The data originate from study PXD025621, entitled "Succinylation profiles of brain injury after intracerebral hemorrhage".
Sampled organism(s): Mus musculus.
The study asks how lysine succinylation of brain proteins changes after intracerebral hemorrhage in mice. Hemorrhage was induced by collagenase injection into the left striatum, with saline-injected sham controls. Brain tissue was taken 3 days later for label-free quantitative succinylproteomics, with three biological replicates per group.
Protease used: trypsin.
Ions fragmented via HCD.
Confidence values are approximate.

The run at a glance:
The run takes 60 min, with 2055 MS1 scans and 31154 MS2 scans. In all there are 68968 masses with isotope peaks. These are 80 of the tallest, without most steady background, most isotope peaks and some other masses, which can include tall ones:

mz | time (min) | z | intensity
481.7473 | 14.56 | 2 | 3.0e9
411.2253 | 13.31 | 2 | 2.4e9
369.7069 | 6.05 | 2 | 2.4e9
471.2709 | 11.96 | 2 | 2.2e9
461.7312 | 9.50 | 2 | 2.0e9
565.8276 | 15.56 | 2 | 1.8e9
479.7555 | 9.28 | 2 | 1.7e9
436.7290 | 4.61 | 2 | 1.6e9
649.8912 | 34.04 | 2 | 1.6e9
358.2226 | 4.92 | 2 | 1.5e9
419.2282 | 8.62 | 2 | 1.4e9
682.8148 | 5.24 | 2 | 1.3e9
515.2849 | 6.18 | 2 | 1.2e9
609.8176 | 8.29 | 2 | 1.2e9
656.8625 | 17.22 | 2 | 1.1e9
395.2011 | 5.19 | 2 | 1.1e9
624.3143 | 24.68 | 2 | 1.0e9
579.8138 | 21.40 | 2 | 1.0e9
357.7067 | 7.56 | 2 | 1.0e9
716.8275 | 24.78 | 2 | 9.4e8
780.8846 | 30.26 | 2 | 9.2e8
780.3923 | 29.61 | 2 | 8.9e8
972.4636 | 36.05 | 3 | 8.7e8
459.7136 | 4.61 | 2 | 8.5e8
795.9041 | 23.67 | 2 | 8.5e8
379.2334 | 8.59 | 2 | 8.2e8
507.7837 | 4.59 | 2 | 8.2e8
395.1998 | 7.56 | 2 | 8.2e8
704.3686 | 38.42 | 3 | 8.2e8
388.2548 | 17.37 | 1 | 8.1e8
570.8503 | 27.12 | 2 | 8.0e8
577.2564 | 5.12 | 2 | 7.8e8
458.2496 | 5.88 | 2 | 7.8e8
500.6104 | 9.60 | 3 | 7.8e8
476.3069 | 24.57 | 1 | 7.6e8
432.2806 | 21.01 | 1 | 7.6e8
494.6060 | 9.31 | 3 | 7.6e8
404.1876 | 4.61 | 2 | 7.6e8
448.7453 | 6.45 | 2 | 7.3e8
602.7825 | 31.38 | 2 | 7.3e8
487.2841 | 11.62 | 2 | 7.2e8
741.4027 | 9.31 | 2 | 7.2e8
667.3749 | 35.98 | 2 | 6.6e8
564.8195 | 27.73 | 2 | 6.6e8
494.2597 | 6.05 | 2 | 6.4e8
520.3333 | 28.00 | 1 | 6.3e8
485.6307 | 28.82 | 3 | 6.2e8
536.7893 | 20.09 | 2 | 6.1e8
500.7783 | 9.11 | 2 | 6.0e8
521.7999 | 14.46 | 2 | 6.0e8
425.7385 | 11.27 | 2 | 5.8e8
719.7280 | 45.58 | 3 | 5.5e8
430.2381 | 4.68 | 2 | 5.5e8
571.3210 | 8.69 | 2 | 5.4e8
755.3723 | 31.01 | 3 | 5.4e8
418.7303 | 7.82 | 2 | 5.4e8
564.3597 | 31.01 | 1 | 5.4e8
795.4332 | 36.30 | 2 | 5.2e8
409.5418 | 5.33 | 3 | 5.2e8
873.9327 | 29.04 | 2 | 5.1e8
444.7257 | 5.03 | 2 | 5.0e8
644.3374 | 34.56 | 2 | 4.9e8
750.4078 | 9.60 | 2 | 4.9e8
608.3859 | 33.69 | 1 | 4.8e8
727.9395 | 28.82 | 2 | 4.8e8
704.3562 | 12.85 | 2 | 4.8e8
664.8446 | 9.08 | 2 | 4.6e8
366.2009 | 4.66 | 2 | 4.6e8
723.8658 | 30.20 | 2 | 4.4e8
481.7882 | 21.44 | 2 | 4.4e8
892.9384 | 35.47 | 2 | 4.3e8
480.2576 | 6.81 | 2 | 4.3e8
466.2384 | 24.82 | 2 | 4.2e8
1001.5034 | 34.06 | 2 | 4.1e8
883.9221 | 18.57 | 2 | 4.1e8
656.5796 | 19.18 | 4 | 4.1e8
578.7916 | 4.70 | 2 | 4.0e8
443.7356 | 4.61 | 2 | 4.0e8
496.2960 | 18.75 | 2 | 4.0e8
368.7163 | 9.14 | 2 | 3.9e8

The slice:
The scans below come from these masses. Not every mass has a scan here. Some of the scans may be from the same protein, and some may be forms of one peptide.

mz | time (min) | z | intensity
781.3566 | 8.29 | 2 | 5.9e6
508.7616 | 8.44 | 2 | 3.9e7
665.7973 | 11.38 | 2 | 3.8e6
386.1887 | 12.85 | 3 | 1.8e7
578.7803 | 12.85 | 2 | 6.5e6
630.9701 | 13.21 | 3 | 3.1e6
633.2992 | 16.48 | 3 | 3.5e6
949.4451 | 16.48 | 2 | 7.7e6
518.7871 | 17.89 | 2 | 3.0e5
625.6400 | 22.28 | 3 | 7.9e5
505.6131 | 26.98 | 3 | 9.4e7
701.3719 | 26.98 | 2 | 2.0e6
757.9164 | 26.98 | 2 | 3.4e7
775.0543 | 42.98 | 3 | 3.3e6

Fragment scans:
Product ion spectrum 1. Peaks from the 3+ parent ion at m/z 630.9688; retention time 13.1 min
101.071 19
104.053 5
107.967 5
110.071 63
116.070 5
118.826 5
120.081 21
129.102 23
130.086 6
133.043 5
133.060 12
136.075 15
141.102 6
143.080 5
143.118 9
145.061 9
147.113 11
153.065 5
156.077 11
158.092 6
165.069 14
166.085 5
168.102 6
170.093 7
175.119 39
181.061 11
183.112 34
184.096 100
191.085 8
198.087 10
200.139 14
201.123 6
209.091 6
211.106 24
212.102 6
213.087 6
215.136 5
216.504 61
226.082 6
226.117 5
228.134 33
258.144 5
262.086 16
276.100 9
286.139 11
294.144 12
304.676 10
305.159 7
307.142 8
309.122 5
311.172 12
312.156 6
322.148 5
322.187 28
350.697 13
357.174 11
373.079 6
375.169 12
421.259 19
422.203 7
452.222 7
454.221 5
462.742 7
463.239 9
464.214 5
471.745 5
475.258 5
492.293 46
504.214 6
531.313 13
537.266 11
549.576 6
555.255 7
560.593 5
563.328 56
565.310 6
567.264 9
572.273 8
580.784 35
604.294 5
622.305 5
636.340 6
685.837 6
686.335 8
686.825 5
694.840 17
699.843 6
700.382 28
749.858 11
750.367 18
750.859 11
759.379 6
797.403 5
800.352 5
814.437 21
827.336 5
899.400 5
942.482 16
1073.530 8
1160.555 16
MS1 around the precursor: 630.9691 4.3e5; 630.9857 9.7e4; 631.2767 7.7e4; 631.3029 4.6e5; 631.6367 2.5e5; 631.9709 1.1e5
Assignment: LNM(+15.99)QK(+100.02)SMQNHAAVFR
P(correct): 99%
Not ruled out: none
Assignments: imm. H = 110.071 | y5 = 563.328 | y4 = 492.293 | y1 = 175.119 | y10(2+) = 580.784 | b2 = 228.134 | y6 = 700.382 | y2 = 322.187 | b2-NH3 = 211.106 | y7 = 814.437 | imm. F = 120.081 | y3 = 421.259 | imm. Q = 101.071 | y11(2+) = 694.840 | y8 = 942.482 | y10 = 1160.555 | int(NM(+15.99)) = 262.086 | a2 = 200.139 | y6(2+) = 350.697 | b3-CH4SO = 311.172 | b3 = 375.169 | y9(2+) = 537.266 | y12-H2O(2+) = 749.858 | int(QK(+100.02)) = 357.174 | int(M(+15.99)Q) = 276.100 | y8-NH3(2+) = 463.239 | y10-NH3(2+) = 572.273 | y11-NH3(2+) = 686.335 | y9 = 1073.530 | y2-NH3 = 305.159 | int(M(+15.99)QK(+100.02)) = 504.214 | y11-H2O(2+) = 685.837 | y1-NH3 = 158.092 | imm. M = 104.053 | y8(2+) = 471.745 | int(AA) = 143.080 | b6-H2O = 800.352 | y7-NH3 = 797.403

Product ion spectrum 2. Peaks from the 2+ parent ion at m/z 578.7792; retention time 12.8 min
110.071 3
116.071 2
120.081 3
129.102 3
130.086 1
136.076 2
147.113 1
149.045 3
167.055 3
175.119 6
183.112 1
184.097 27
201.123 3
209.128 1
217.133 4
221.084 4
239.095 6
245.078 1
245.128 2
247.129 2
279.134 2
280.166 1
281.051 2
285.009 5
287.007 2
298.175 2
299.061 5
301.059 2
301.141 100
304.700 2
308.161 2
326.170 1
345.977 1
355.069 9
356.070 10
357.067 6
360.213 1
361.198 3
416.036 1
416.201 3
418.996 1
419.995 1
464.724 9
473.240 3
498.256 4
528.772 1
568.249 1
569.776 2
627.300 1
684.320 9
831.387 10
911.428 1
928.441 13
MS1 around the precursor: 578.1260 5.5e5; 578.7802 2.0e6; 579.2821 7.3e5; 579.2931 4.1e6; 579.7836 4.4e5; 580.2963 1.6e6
Assignment: K(+100.02)PFGEHWR
P(correct): 99%
Not ruled out: none
Assignments: y7 = 928.441 | y6 = 831.387 | y5 = 684.320 | y7(2+) = 464.724 | y1 = 175.119 | y3 = 498.256 | y6(2+) = 416.201 | y2 = 361.198 | b3 = 473.240 | imm. F = 120.081 | a1 = 201.123 | imm. H = 110.071 | b2-H2O = 308.161 | a2 = 298.175 | precursor-H2O(2+) = 569.776 | y4 = 627.300 | b2 = 326.170 | int(PFGEH) = 568.249

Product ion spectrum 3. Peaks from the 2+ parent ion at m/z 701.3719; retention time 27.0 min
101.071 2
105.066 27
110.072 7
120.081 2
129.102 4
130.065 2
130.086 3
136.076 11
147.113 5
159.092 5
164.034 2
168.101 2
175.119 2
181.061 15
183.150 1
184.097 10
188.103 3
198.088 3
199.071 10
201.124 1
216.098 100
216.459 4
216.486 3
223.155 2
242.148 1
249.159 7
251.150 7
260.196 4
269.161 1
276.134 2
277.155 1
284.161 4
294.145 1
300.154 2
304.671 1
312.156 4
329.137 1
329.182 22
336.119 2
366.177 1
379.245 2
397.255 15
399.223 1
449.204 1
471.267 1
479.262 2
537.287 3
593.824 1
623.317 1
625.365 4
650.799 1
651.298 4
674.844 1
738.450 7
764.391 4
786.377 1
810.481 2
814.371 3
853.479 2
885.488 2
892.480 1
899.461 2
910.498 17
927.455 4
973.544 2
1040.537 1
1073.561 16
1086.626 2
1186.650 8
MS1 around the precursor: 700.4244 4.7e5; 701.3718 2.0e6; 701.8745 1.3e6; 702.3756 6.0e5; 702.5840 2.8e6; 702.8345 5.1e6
Assignment: SQLYGDLK(+100.02)HLK
P(correct): 90%
Not ruled out: none
Assignments: b2 = 216.098 | b3 = 329.182 | y7 = 910.498 | y8 = 1073.561 | y3 = 397.255 | imm. Y = 136.076 | b2-NH3 = 199.071 | y9 = 1186.650 | int(HL) = 251.150 | int(LY-CO) = 249.159 | imm. H = 110.072 | y5 = 738.450 | y1 = 147.113 | y1-H2O = 129.102 | y4 = 625.365 | y2 = 260.196 | b3-NH3 = 312.156 | a2 = 188.103 | y1-NH3 = 130.086 | y8(2+) = 537.287 | b2-H2O = 198.088 | y6 = 853.479 | int(HL-CO) = 223.155 | imm. Q = 101.071 | int(LK(+100.02)H) = 479.262 | y3-H2O = 379.245 | int(YGD) = 336.119 | int(LY) = 277.155 | int(K(+100.02)H) = 366.177 | y7-H2O = 892.480 | y9(2+) = 593.824 | int(QL) = 242.148 | int(LYGD) = 449.204

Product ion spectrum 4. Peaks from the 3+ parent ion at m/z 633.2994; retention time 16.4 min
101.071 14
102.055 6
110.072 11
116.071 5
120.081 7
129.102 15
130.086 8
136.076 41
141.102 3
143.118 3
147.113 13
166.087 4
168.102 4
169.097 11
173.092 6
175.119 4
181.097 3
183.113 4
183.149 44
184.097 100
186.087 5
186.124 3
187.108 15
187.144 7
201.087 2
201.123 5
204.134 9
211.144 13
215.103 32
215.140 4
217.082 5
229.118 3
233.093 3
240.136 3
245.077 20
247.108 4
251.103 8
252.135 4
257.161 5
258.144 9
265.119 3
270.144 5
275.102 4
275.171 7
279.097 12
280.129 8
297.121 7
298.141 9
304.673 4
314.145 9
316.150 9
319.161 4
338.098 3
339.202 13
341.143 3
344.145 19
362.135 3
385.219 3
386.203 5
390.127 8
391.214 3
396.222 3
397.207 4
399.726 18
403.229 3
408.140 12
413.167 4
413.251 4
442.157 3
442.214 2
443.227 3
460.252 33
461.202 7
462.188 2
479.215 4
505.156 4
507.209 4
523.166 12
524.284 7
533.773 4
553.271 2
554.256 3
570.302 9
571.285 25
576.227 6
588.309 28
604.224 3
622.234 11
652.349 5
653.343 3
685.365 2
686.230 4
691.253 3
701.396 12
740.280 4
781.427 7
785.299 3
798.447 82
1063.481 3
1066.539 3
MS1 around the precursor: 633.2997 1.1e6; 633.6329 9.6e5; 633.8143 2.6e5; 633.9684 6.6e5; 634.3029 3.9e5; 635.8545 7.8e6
Assignment: VDEYDYSK(+100.02)PIQGQQK
P(correct): 99%
Not ruled out: none
Assignments: y7 = 798.447 | int(PI-CO) = 183.149 | imm. Y = 136.076 | y4 = 460.252 | b2 = 215.103 | y5 = 588.309 | y5-NH3 = 571.285 | int(DE) = 245.077 | b3 = 344.145 | y7(2+) = 399.726 | a2 = 187.108 | y1-H2O = 129.102 | imm. Q = 101.071 | int(PIQ) = 339.202 | y1 = 147.113 | int(PI) = 211.144 | int(DEYD) = 523.166 | int(YD) = 279.097 | y6 = 701.396 | int(DEY) = 408.140 | b5 = 622.234 | int(QGQ) = 314.145 | y2-NH3 = 258.144 | a3 = 316.150 | y1-NH3 = 130.086 | int(DEY-H2O) = 390.127 | int(YS) = 251.103 | y2 = 275.171 | int(PIQGQ) = 524.284 | y7-NH3 = 781.427 | imm. E = 102.055 | y2-H2O = 257.161 | int(DE-CO) = 217.082 | int(QG) = 186.087 | y3-NH3 = 386.203 | b4 = 507.209 | a4 = 479.215 | b5-H2O = 604.224 | b6 = 785.299 | y3-H2O = 385.219 | int(PIQG) = 396.222 | y3 = 403.229 | y4-NH3 = 443.227 | y7-NH3(2+) = 391.214 | int(YS-H2O) = 233.093

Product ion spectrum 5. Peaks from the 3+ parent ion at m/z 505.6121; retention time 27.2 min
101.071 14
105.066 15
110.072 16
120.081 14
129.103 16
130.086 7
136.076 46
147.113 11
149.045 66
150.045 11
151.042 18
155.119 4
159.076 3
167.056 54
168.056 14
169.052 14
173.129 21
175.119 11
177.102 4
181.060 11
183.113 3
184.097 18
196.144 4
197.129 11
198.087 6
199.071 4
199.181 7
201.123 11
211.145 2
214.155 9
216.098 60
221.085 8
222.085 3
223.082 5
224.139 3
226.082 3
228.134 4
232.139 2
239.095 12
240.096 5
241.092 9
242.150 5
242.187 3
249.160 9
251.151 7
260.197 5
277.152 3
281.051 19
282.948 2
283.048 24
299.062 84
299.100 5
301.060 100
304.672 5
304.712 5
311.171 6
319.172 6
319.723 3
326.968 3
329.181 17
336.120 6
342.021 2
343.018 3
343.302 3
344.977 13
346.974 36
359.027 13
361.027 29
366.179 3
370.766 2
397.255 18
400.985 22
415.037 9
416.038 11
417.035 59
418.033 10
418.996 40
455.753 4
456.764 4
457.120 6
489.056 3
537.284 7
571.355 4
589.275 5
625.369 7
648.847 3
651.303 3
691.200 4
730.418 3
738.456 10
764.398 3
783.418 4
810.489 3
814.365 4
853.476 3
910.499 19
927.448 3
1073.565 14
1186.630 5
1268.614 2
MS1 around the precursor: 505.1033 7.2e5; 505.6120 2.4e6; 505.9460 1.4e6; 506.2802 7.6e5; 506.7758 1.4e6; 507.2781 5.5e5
Compared with scan 3, this peptide measures about 113.09 Da heavier. The two peak together, so the shorter may have broken off the longer in the ion source. Recurring here: scan 3's y2, y3, y4, y5, y6, y7, y8 and y8(2+). Moved by the same mass: scan 3's b2 to 329.181 (b3 here).
Assignment: ISQLYGDLK(+100.02)HLK
P(correct): 99%
Not ruled out: none
Assignments: imm. Y = 136.076 | a2 = 173.129 | y7 = 910.499 | y3 = 397.255 | b3 = 329.181 | y1-H2O = 129.103 | imm. H = 110.072 | y8 = 1073.565 | imm. Q = 101.071 | y1 = 147.113 | b2 = 201.123 | y5 = 738.456 | y1-NH3 = 130.086 | y4 = 625.369 | y8(2+) = 537.284 | b3-H2O = 311.171 | y4-NH3(2+) = 304.672 | y2 = 260.197 | y7(2+) = 455.753 | y10-H2O(2+) = 648.847 | b2-H2O = 183.113 | y6 = 853.476 | y2-H2O = 242.187

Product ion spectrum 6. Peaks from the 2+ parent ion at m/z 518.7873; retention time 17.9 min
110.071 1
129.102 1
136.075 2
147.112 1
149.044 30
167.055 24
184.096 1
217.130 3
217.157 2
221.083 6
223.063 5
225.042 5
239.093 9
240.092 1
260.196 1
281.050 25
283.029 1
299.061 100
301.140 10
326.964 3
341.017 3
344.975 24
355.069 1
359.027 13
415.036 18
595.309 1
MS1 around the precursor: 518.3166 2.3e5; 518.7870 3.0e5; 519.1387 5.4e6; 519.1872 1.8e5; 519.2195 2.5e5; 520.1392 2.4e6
Relative to scan 5, this peptide measures about 478.25 Da lighter. The peaks in common include scan 5's y1 and y2. Shifted by that mass: that scan's y8 to 595.309 (y5 here).
Assignment: ISQLYGDLK
P(correct): 90%
Not ruled out: none
Assignments: imm. Y = 136.075 | y1 = 147.112 | y1-H2O = 129.102 | y2 = 260.196 | y5 = 595.309

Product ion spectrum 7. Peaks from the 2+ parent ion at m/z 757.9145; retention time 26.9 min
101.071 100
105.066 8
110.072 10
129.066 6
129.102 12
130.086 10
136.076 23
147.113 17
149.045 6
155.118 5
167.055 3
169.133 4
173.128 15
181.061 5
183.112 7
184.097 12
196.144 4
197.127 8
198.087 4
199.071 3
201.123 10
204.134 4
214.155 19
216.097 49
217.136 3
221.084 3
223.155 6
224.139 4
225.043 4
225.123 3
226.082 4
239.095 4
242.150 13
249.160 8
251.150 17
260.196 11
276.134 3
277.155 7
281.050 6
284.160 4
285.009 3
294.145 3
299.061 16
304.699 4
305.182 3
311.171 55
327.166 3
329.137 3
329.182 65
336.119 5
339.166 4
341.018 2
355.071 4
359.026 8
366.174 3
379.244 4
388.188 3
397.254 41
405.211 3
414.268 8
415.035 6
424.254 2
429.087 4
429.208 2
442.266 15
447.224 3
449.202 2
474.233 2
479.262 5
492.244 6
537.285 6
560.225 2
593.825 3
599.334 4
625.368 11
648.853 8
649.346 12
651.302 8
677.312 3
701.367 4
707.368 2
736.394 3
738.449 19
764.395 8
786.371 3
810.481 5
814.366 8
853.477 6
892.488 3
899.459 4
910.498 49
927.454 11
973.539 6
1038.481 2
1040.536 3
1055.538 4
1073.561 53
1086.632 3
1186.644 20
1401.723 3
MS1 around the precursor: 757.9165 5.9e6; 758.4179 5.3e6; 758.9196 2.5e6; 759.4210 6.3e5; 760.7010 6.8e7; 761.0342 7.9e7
The same neutral mass as scan 5, at another charge and at about the same time. The peaks in common include scan 5's y2, y3, y4, y5, y6, y7, y8 and y8(2+).
Assignment: ISQLYGDLK(+100.02)HLK
P(correct): 99%
Not ruled out: none
Assignments: imm. Q = 101.071 | b3 = 329.182 | b3-H2O = 311.171 | y8 = 1073.561 | y7 = 910.498 | int(SQ) = 216.097 | y3 = 397.254 | imm. Y = 136.076 | y9 = 1186.644 | y5 = 738.449 | int(QL-CO) = 214.155 | y1 = 147.113 | int(HL) = 251.150 | b4 = 442.266 | a2 = 173.128 | int(QL) = 242.150 | y10-NH3(2+) = 649.346 | y1-H2O = 129.102 | y2 = 260.196 | y4 = 625.368 | b2 = 201.123 | imm. H = 110.072 | y1-NH3 = 130.086 | y10-H2O(2+) = 648.853 | a4 = 414.268 | int(LY-CO) = 249.160 | int(LY) = 277.155 | b2-H2O = 183.112 | y6 = 853.477 | int(HL-CO) = 223.155 | y8(2+) = 537.285 | int(SQLY) = 492.244 | int(YGD) = 336.119 | int(LK(+100.02)H) = 479.262 | y3-H2O = 379.244 | int(SQ-H2O) = 198.087 | y11(2+) = 701.367 | int(K(+100.02)H) = 366.174 | y9(2+) = 593.825 | y11 = 1401.723 | int(QLY) = 405.211 | y7-H2O = 892.488 | int(LYGD) = 449.202 | b4-H2O = 424.254

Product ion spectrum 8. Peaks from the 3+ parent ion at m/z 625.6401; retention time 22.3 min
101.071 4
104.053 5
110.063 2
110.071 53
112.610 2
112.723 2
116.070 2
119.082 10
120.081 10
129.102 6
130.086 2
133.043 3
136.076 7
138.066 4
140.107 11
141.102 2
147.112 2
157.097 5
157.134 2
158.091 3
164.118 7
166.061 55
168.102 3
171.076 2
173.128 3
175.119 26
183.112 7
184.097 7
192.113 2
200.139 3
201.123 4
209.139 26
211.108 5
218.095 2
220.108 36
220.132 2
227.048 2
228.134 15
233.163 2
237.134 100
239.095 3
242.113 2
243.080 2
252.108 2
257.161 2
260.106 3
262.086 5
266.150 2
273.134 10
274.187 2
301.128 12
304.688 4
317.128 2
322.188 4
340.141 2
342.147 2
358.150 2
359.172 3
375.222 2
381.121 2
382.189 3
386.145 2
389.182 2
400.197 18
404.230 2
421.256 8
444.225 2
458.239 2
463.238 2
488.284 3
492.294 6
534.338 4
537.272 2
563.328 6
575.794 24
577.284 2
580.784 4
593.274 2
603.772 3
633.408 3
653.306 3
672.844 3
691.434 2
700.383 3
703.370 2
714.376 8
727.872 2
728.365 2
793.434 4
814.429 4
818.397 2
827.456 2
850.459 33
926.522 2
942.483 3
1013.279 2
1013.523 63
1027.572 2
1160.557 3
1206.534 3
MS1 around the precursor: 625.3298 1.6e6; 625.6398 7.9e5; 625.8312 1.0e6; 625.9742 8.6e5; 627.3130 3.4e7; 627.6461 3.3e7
Against scan 1, the neutral mass is about 15.99 Da lighter. Shared peaks include that scan's y4, y5, y6, y7, y8, y9(2+), y10 and y10(2+).
Assignment: LNMQK(+100.02)SMQNHAAVFR
P(correct): 99%
Not ruled out: none
Assignments: imm. H = 110.071 | y1 = 175.119 | b2 = 228.134 | imm. F = 120.081 | y3 = 421.256 | y5 = 563.328 | y4 = 492.294 | imm. M = 104.053 | b2-NH3 = 211.108 | y10(2+) = 580.784 | y7 = 814.429 | y2 = 322.188 | imm. Q = 101.071 | b3 = 359.172 | y10 = 1160.557 | y6 = 700.383 | y8 = 942.483 | a2 = 200.139 | y1-NH3 = 158.091 | y9(2+) = 537.272 | y8-NH3(2+) = 463.238 | y3-NH3 = 404.230 | b3-NH3 = 342.147

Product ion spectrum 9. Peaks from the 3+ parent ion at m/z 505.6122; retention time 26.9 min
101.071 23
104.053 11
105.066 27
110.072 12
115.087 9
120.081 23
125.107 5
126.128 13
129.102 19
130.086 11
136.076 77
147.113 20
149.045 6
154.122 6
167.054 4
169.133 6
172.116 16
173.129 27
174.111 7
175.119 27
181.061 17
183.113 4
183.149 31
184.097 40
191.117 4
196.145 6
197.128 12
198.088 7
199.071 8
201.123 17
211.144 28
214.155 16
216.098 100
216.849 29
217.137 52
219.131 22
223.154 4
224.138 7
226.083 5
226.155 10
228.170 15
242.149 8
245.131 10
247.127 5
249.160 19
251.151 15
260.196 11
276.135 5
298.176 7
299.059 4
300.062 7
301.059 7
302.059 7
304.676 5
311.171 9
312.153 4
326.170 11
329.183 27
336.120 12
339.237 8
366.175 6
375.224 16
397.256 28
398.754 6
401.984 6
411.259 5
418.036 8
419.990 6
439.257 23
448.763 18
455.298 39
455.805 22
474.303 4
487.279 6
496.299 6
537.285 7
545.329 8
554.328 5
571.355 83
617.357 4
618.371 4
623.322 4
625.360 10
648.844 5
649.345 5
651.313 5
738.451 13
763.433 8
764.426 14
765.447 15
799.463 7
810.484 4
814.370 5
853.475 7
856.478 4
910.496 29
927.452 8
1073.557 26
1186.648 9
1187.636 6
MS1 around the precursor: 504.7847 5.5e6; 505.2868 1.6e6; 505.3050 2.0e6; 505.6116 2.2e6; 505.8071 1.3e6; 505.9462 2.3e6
Same precursor as scan 5 and at about the same time. Shared peaks include that scan's y2, y3, y4, y5, y6, y7, y8 and y8(2+).
Assignment: ISQLYGDLK(+100.02)HLK
P(correct): 99%
Not ruled out: none
Assignments: imm. Y = 136.076 | y7 = 910.496 | y3 = 397.256 | b3 = 329.183 | a2 = 173.129 | y8 = 1073.557 | imm. Q = 101.071 | y1 = 147.113 | y1-H2O = 129.102 | b2 = 201.123 | y5 = 738.451 | imm. H = 110.072 | int(YGD) = 336.120 | y1-NH3 = 130.086 | y2 = 260.196 | y4 = 625.360 | b3-H2O = 311.171 | y9 = 1186.648 | y6 = 853.475 | y8(2+) = 537.285 | y10-NH3(2+) = 649.345 | y10-H2O(2+) = 648.844 | y4-NH3(2+) = 304.676 | b3-NH3 = 312.153 | b2-H2O = 183.113

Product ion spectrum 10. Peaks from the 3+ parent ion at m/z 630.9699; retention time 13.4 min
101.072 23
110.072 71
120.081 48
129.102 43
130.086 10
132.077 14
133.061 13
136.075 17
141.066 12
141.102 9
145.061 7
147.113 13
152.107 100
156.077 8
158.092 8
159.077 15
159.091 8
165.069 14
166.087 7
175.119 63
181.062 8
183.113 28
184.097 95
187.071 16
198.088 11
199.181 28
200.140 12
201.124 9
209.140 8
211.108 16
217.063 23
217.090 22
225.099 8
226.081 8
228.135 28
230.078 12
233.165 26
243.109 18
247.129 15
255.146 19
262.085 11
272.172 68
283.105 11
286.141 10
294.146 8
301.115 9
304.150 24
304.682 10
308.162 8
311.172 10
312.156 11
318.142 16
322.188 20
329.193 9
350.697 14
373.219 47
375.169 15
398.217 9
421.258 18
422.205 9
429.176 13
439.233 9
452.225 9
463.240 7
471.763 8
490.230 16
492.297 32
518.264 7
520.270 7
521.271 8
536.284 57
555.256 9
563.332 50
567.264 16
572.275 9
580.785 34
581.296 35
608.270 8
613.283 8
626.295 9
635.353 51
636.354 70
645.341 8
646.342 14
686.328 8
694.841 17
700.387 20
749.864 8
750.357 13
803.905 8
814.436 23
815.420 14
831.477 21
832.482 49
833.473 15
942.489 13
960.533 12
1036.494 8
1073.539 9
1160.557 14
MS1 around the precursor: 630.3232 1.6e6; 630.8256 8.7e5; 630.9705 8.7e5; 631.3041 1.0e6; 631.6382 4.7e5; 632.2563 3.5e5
Same precursor as scan 1 and at about the same time. The peaks in common include that scan's y6, y6(2+), y7, y8, y9, y10, y10(2+) and y11(2+).
Assignment: LNM(+15.99)QK(+100.02)SMQNHAAVFR
P(correct): 99%
Not ruled out: none
Assignments: imm. H = 110.072 | y1 = 175.119 | y5 = 563.332 | imm. F = 120.081 | y10(2+) = 580.785 | y4 = 492.297 | b2 = 228.135 | y7 = 814.436 | imm. Q = 101.072 | y2 = 322.188 | y6 = 700.387 | y3 = 421.258 | y11(2+) = 694.841 | b2-NH3 = 211.108 | b3 = 375.169 | y6(2+) = 350.697 | y10 = 1160.557 | y12-NH3(2+) = 750.357 | y8 = 942.489 | a2 = 200.140 | b3-CH4SO = 311.172 | y10-NH3(2+) = 572.275 | y9 = 1073.539 | b4-CH4SO = 439.233 | y12-H2O(2+) = 749.864 | y11-NH3(2+) = 686.328 | y1-NH3 = 158.092 | y8-NH3(2+) = 463.240

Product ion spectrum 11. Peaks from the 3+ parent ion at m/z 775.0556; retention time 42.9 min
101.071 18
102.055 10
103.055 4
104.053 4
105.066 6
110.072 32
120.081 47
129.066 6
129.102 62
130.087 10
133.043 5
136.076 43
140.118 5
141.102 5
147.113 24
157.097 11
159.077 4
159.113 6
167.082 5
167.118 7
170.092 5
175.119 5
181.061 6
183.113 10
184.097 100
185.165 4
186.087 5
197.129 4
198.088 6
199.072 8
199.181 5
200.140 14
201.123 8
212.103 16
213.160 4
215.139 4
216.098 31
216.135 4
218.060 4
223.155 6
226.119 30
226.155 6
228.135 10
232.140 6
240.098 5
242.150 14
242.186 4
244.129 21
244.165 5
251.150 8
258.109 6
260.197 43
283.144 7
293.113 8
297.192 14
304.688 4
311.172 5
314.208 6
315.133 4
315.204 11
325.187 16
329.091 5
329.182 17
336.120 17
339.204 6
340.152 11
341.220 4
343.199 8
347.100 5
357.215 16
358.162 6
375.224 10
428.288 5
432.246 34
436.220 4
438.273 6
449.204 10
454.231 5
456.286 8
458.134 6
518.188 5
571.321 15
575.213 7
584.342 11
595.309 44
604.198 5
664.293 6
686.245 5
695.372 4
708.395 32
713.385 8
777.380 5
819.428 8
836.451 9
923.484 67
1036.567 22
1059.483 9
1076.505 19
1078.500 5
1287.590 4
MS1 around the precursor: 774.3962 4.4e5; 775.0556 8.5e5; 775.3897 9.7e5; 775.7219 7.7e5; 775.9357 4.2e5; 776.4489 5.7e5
Against scan 6, this peptide measures about 1286.58 Da heavier. Shared peaks include scan 6's y1, y2 and y5.
Assignment: VGSVLQEGC(+57.02)EK(+100.02)ISQLYGDLK
P(correct): 99%
Not ruled out: none
Assignments: y8 = 923.484 | a2 = 129.102 | y5 = 595.309 | y2 = 260.197 | imm. Y = 136.076 | y4 = 432.246 | y6 = 708.395 | int(SQ) = 216.098 | b3-H2O = 226.119 | y1 = 147.113 | y9 = 1036.567 | b3 = 244.129 | imm. Q = 101.071 | int(YGD) = 336.120 | int(ISQ) = 329.182 | b4-H2O = 325.187 | y3-H2O = 357.215 | int(LQ) = 242.150 | int(EK(+100.02)-H2O) = 340.152 | b2 = 157.097 | a4 = 315.204 | b6 = 584.342 | int(IS-H2O) = 183.113 | y3 = 375.224 | int(LYGD) = 449.204 | imm. E = 102.055 | y1-NH3 = 130.087 | y7 = 836.451 | b10 = 1059.483 | int(IS) = 201.123 | b4 = 343.199 | y7-NH3 = 819.428 | b7 = 713.385 | b5 = 456.286 | int(GC(+57.02)EK(+100.02)) = 575.213 | int(EK(+100.02)) = 358.162 | b5-H2O = 438.273 | int(QE) = 258.109 | int(SQ-H2O) = 198.088 | int(ISQ-H2O) = 311.172 | a5 = 428.288 | int(EGC(+57.02)-H2O) = 329.091 | y12(2+) = 777.380 | imm. C(cam) = 133.043 | int(EGC(+57.02)) = 347.100 | int(C(+57.02)EK(+100.02)) = 518.188 | int(QE-H2O) = 240.098 | int(QEG) = 315.133 | int(VLQ) = 341.220 | int(VL) = 213.160 | int(VL-CO) = 185.165 | a3 = 216.135 | b11 = 1287.590 | y2-H2O = 242.186 | int(GC(+57.02)) = 218.060 | b7-H2O = 695.372

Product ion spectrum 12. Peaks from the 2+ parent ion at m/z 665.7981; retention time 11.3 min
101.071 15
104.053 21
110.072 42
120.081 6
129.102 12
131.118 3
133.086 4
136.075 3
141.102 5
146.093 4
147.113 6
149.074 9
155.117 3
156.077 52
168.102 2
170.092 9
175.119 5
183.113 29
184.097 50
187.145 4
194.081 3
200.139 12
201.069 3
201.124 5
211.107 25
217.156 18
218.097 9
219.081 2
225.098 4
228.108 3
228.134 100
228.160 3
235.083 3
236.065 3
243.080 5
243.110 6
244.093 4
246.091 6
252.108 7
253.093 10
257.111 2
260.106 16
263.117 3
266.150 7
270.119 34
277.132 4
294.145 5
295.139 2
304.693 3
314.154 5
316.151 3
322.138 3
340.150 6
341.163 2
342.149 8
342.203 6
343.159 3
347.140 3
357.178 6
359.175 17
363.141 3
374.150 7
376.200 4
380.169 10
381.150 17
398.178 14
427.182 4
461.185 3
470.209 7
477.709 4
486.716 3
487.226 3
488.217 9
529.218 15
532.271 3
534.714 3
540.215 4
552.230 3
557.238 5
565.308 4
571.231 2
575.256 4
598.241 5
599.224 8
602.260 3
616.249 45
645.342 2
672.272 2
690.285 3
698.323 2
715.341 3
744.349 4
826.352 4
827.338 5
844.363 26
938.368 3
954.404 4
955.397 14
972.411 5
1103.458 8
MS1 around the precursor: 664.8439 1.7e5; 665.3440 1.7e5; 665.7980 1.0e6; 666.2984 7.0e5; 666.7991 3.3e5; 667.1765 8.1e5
Compared with scan 8, the neutral mass is about 544.32 Da lighter. Shared peaks include that scan's b2 and b3. Moved by the same mass: that scan's y7 to 270.119 (y2 here), y10 to 616.249 (y5 here).
Assignment: LNMQK(+100.02)SMQNH
P(correct): 90%
Not ruled out: none
Assignments: b2 = 228.134 | y1 = 156.077 | y5 = 616.249 | imm. H = 110.072 | y2 = 270.119 | y6 = 844.363 | b2-NH3 = 211.107 | imm. M = 104.053 | y3-NH3 = 381.150 | b3 = 359.175 | int(MQ) = 260.106 | y4 = 529.218 | imm. Q = 101.071 | y7-NH3 = 955.397 | y3 = 398.178 | a2 = 200.139 | y3-H2O = 380.169 | y2-NH3 = 253.093 | int(MQK(+100.02)) = 488.217 | int(NM-CO) = 218.097 | y8 = 1103.458 | b3-NH3 = 342.149 | y5-NH3 = 599.224 | y2-H2O = 252.108 | int(NMQ) = 374.150 | b4-NH3 = 470.209 | int(QK(+100.02)) = 357.178 | int(QN) = 243.110 | int(NM) = 246.091 | y5-H2O = 598.241 | y6-NH3 = 827.338 | y7 = 972.411 | y7-H2O(2+) = 477.709 | y7-H2O = 954.404 | y6-H2O = 826.352 | int(K(+100.02)S) = 316.151 | int(SM-H2O) = 201.069 | y8(2+) = 552.230 | int(NMQK(+100.02)) = 602.260 | b4 = 487.226 | y7(2+) = 486.716 | int(SMQ) = 347.140 | b5 = 715.341 | b3-H2O = 341.163 | b5-NH3 = 698.323 | int(SM) = 219.081

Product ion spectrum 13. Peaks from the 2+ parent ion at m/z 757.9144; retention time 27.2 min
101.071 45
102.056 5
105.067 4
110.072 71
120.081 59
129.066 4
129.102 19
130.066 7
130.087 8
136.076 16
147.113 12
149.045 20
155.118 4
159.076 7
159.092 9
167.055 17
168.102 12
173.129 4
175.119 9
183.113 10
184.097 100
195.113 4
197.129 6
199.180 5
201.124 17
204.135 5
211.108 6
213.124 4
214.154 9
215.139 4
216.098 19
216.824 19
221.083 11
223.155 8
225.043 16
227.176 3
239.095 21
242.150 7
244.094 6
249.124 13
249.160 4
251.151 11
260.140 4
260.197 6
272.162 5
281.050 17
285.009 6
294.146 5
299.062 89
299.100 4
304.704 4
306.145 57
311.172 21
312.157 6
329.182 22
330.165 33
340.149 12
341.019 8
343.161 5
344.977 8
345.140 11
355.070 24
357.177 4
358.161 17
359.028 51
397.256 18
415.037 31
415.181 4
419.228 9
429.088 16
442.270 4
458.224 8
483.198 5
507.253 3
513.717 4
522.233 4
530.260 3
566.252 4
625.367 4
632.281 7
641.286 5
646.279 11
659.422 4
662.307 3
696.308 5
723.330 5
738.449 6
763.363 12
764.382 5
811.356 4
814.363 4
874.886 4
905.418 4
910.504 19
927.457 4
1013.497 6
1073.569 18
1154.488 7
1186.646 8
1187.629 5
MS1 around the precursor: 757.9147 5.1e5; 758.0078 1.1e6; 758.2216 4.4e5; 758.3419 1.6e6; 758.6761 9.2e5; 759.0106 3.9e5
The same precursor as scan 7 and at about the same time. Shared peaks include that scan's y1, y2, y3, y4, y5, y7, y8 and y9.
Assignment: ISQLYGDLK(+100.02)HLK
P(correct): 99%
Not ruled out: none
Assignments: imm. H = 110.072 | imm. Q = 101.071 | b3 = 329.182 | b3-H2O = 311.172 | y7 = 910.504 | y1-H2O = 129.102 | y3 = 397.256 | y8 = 1073.569 | b2 = 201.124 | imm. Y = 136.076 | y1 = 147.113 | b2-H2O = 183.113 | y1-NH3 = 130.087 | y9 = 1186.646 | y2 = 260.197 | y5 = 738.449 | b3-NH3 = 312.157 | b4 = 442.270 | a2 = 173.129 | y4 = 625.367

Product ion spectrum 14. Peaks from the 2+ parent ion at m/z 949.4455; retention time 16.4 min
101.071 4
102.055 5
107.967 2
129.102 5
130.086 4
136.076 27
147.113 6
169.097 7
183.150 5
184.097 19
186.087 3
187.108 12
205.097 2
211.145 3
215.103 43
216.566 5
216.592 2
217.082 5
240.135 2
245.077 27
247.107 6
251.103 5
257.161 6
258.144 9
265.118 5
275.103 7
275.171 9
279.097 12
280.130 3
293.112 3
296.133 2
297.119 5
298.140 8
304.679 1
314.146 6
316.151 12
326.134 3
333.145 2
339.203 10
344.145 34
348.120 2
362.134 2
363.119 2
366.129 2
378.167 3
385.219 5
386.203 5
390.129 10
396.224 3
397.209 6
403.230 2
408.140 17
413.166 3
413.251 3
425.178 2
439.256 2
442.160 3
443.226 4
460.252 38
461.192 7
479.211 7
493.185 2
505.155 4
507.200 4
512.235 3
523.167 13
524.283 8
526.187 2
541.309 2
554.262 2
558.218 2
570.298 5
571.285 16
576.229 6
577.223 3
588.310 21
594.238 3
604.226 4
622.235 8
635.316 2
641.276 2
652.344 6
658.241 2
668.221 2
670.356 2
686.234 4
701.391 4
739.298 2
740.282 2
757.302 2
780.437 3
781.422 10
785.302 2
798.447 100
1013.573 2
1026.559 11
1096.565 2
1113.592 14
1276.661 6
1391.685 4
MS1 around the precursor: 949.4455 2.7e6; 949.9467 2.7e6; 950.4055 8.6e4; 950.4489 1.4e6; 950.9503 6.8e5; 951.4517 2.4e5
The same neutral mass as scan 4, in a different charge state and at about the same time. Recurring here: that scan's b6, y1, y2, y3, y4, y5, y6 and y7.
Assignment: VDEYDYSK(+100.02)PIQGQQK
P(correct): 99%
Not ruled out: none
Assignments: y7 = 798.447 | b2 = 215.103 | y4 = 460.252 | b3 = 344.145 | imm. Y = 136.076 | int(DE) = 245.077 | y5 = 588.310 | int(DEY) = 408.140 | y5-NH3 = 571.285 | y9 = 1113.592 | int(DEYD) = 523.167 | a2 = 187.108 | int(YD) = 279.097 | a3 = 316.151 | y8 = 1026.559 | y7-NH3 = 781.422 | int(PIQ) = 339.203 | int(DEY-H2O) = 390.129 | y2-NH3 = 258.144 | y2 = 275.171 | int(PIQGQ) = 524.283 | b5 = 622.235 | int(YSK(+100.02)) = 479.211 | int(EY-H2O) = 275.103 | int(PIQGQQ) = 652.344 | int(QGQ) = 314.146 | y2-H2O = 257.161 | y1 = 147.113 | y10 = 1276.661 | imm. E = 102.055 | int(EY-CO) = 265.118 | int(YS) = 251.103 | int(PI-CO) = 183.150 | y3-H2O = 385.219 | y1-H2O = 129.102 | y3-NH3 = 386.203 | int(DE-CO) = 217.082 | y11 = 1391.685 | y6 = 701.391 | y4-NH3 = 443.226 | y1-NH3 = 130.086 | b5-H2O = 604.226 | imm. Q = 101.071 | int(EY) = 293.112 | int(QG) = 186.087 | int(PI) = 211.145 | int(YDY) = 442.160 | b3-H2O = 326.134 | int(PIQG) = 396.224 | a5 = 594.238 | y3 = 403.230 | b6 = 785.302 | int(DYS) = 366.129 | int(K(+100.02)PI) = 439.256 | int(DYS-H2O) = 348.120 | a6 = 757.302 | y9-NH3 = 1096.565

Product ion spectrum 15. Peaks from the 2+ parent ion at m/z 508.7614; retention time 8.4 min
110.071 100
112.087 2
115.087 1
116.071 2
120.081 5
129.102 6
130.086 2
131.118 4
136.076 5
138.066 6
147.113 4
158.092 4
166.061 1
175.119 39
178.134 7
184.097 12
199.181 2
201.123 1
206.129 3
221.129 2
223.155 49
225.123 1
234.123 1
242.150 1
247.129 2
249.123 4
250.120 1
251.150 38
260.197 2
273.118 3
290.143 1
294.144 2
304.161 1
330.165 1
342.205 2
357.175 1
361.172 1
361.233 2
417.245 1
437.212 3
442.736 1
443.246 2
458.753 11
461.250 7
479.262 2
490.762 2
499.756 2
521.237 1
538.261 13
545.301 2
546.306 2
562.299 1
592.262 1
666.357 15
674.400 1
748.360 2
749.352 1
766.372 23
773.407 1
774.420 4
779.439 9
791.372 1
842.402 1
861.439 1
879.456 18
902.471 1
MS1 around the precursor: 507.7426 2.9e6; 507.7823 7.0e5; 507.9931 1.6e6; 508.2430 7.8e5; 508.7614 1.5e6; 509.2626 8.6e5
Assignment: HLK(+100.02)TFDR
P(correct): 99%
Not ruled out: none
Assignments: imm. H = 110.071 | a2 = 223.155 | y1 = 175.119 | b2 = 251.150 | y5 = 766.372 | y6 = 879.456 | y4 = 538.261 | b3-H2O = 461.250 | imm. F = 120.081 | y1-NH3 = 158.092 | int(TF) = 249.123 | y2-NH3 = 273.118 | y3 = 437.212 | imm. R-NH3 = 112.087 | precursor-H2O(2+) = 499.756 | int(TF-CO) = 221.129 | b3 = 479.262 | y5-H2O = 748.360 | int(LK(+100.02)T) = 443.246 | int(LK(+100.02)) = 342.205 | y2 = 290.143 | y5-NH3 = 749.352 | int(K(+100.02)T) = 330.165 | y4-NH3 = 521.237 | b4-H2O = 562.299 | b6 = 842.402 | y6-H2O = 861.439 | int(K(+100.02)TFD) = 592.262

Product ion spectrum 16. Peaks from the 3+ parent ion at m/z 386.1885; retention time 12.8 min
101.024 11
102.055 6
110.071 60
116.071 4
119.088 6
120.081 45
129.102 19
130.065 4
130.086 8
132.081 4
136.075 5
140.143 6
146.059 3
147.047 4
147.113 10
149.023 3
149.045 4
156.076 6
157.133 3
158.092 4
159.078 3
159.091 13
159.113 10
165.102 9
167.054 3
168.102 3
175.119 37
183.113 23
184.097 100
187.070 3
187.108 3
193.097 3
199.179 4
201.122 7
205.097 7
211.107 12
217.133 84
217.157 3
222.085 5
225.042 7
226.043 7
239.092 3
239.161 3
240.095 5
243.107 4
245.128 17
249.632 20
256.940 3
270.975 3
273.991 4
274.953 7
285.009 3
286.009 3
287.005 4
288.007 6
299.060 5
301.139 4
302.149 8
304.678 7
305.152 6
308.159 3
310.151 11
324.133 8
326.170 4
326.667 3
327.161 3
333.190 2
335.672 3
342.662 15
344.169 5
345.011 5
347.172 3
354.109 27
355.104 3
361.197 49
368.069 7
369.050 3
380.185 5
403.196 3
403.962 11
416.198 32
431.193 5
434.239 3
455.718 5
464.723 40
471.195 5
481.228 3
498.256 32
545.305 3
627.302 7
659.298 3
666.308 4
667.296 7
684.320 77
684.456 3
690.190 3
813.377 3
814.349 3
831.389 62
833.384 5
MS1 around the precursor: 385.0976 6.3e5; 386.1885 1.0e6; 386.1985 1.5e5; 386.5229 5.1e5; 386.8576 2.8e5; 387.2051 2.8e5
The same neutral mass as scan 2, in a different charge state and at about the same time. The peaks in common include scan 2's y1, y2, y3, y4, y5, y6, y6(2+) and y7(2+).
Assignment: K(+100.02)PFGEHWR
P(correct): 99%
Not ruled out: none
Assignments: int(PF-CO) = 217.133 | y5 = 684.320 | y6 = 831.389 | imm. H = 110.071 | y2 = 361.197 | imm. F = 120.081 | y7(2+) = 464.723 | y1 = 175.119 | y3 = 498.256 | y6(2+) = 416.198 | y3(2+) = 249.632 | int(PF) = 245.128 | y5(2+) = 342.662 | imm. W = 159.091 | y7(3+) = 310.151 | int(PFG) = 302.149 | y4 = 627.302 | a1 = 201.122 | int(FG) = 205.097 | y5-NH3 = 667.296 | imm. E = 102.055 | int(PFGE) = 431.193 | y2-NH3 = 344.169 | y7-H2O(2+) = 455.718 | precursor-H2O(3+) = 380.185 | int(FGEH) = 471.195 | y5-H2O = 666.308 | y1-NH3 = 158.092 | b2 = 326.170 | int(GE) = 187.070 | b5 = 659.298 | y3-NH3 = 481.228 | int(GE-CO) = 159.078 | b2-H2O = 308.159 | y6-H2O = 813.377

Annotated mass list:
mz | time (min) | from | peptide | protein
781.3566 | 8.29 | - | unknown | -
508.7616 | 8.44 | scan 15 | HLK(+100.02)TFDR | Sdha
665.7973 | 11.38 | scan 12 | LNMQK(+100.02)SMQNH | Sdha
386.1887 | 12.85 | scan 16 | K(+100.02)PFGEHWR | Sdha
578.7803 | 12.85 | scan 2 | K(+100.02)PFGEHWR | Sdha
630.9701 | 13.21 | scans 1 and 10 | LNM(+15.99)QK(+100.02)SMQNHAAVFR | Sdha
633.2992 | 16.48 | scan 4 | VDEYDYSK(+100.02)PIQGQQK | Sdha
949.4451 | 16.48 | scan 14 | VDEYDYSK(+100.02)PIQGQQK | Sdha
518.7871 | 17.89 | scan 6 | ISQLYGDLK | Sdha
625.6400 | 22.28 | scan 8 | LNMQK(+100.02)SMQNHAAVFR | Sdha
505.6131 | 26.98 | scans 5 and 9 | ISQLYGDLK(+100.02)HLK | Sdha
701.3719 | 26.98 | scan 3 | SQLYGDLK(+100.02)HLK | Sdha
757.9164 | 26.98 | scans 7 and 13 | ISQLYGDLK(+100.02)HLK | Sdha
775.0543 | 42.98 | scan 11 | VGSVLQEGC(+57.02)EK(+100.02)ISQLYGDLK | Sdha

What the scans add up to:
- Scans 1, 2, 3, 4, 5, 6, 7, 8, 9, 10, 11, 12, 13, 14, 15 and 16: 9 peptides of Succinate dehydrogenase [ubiquinone] flavoprotein subunit, mitochondrial (Sdha, Q8K2B3). These scans cover residues 513-554 and 601-623 of its 664 residues.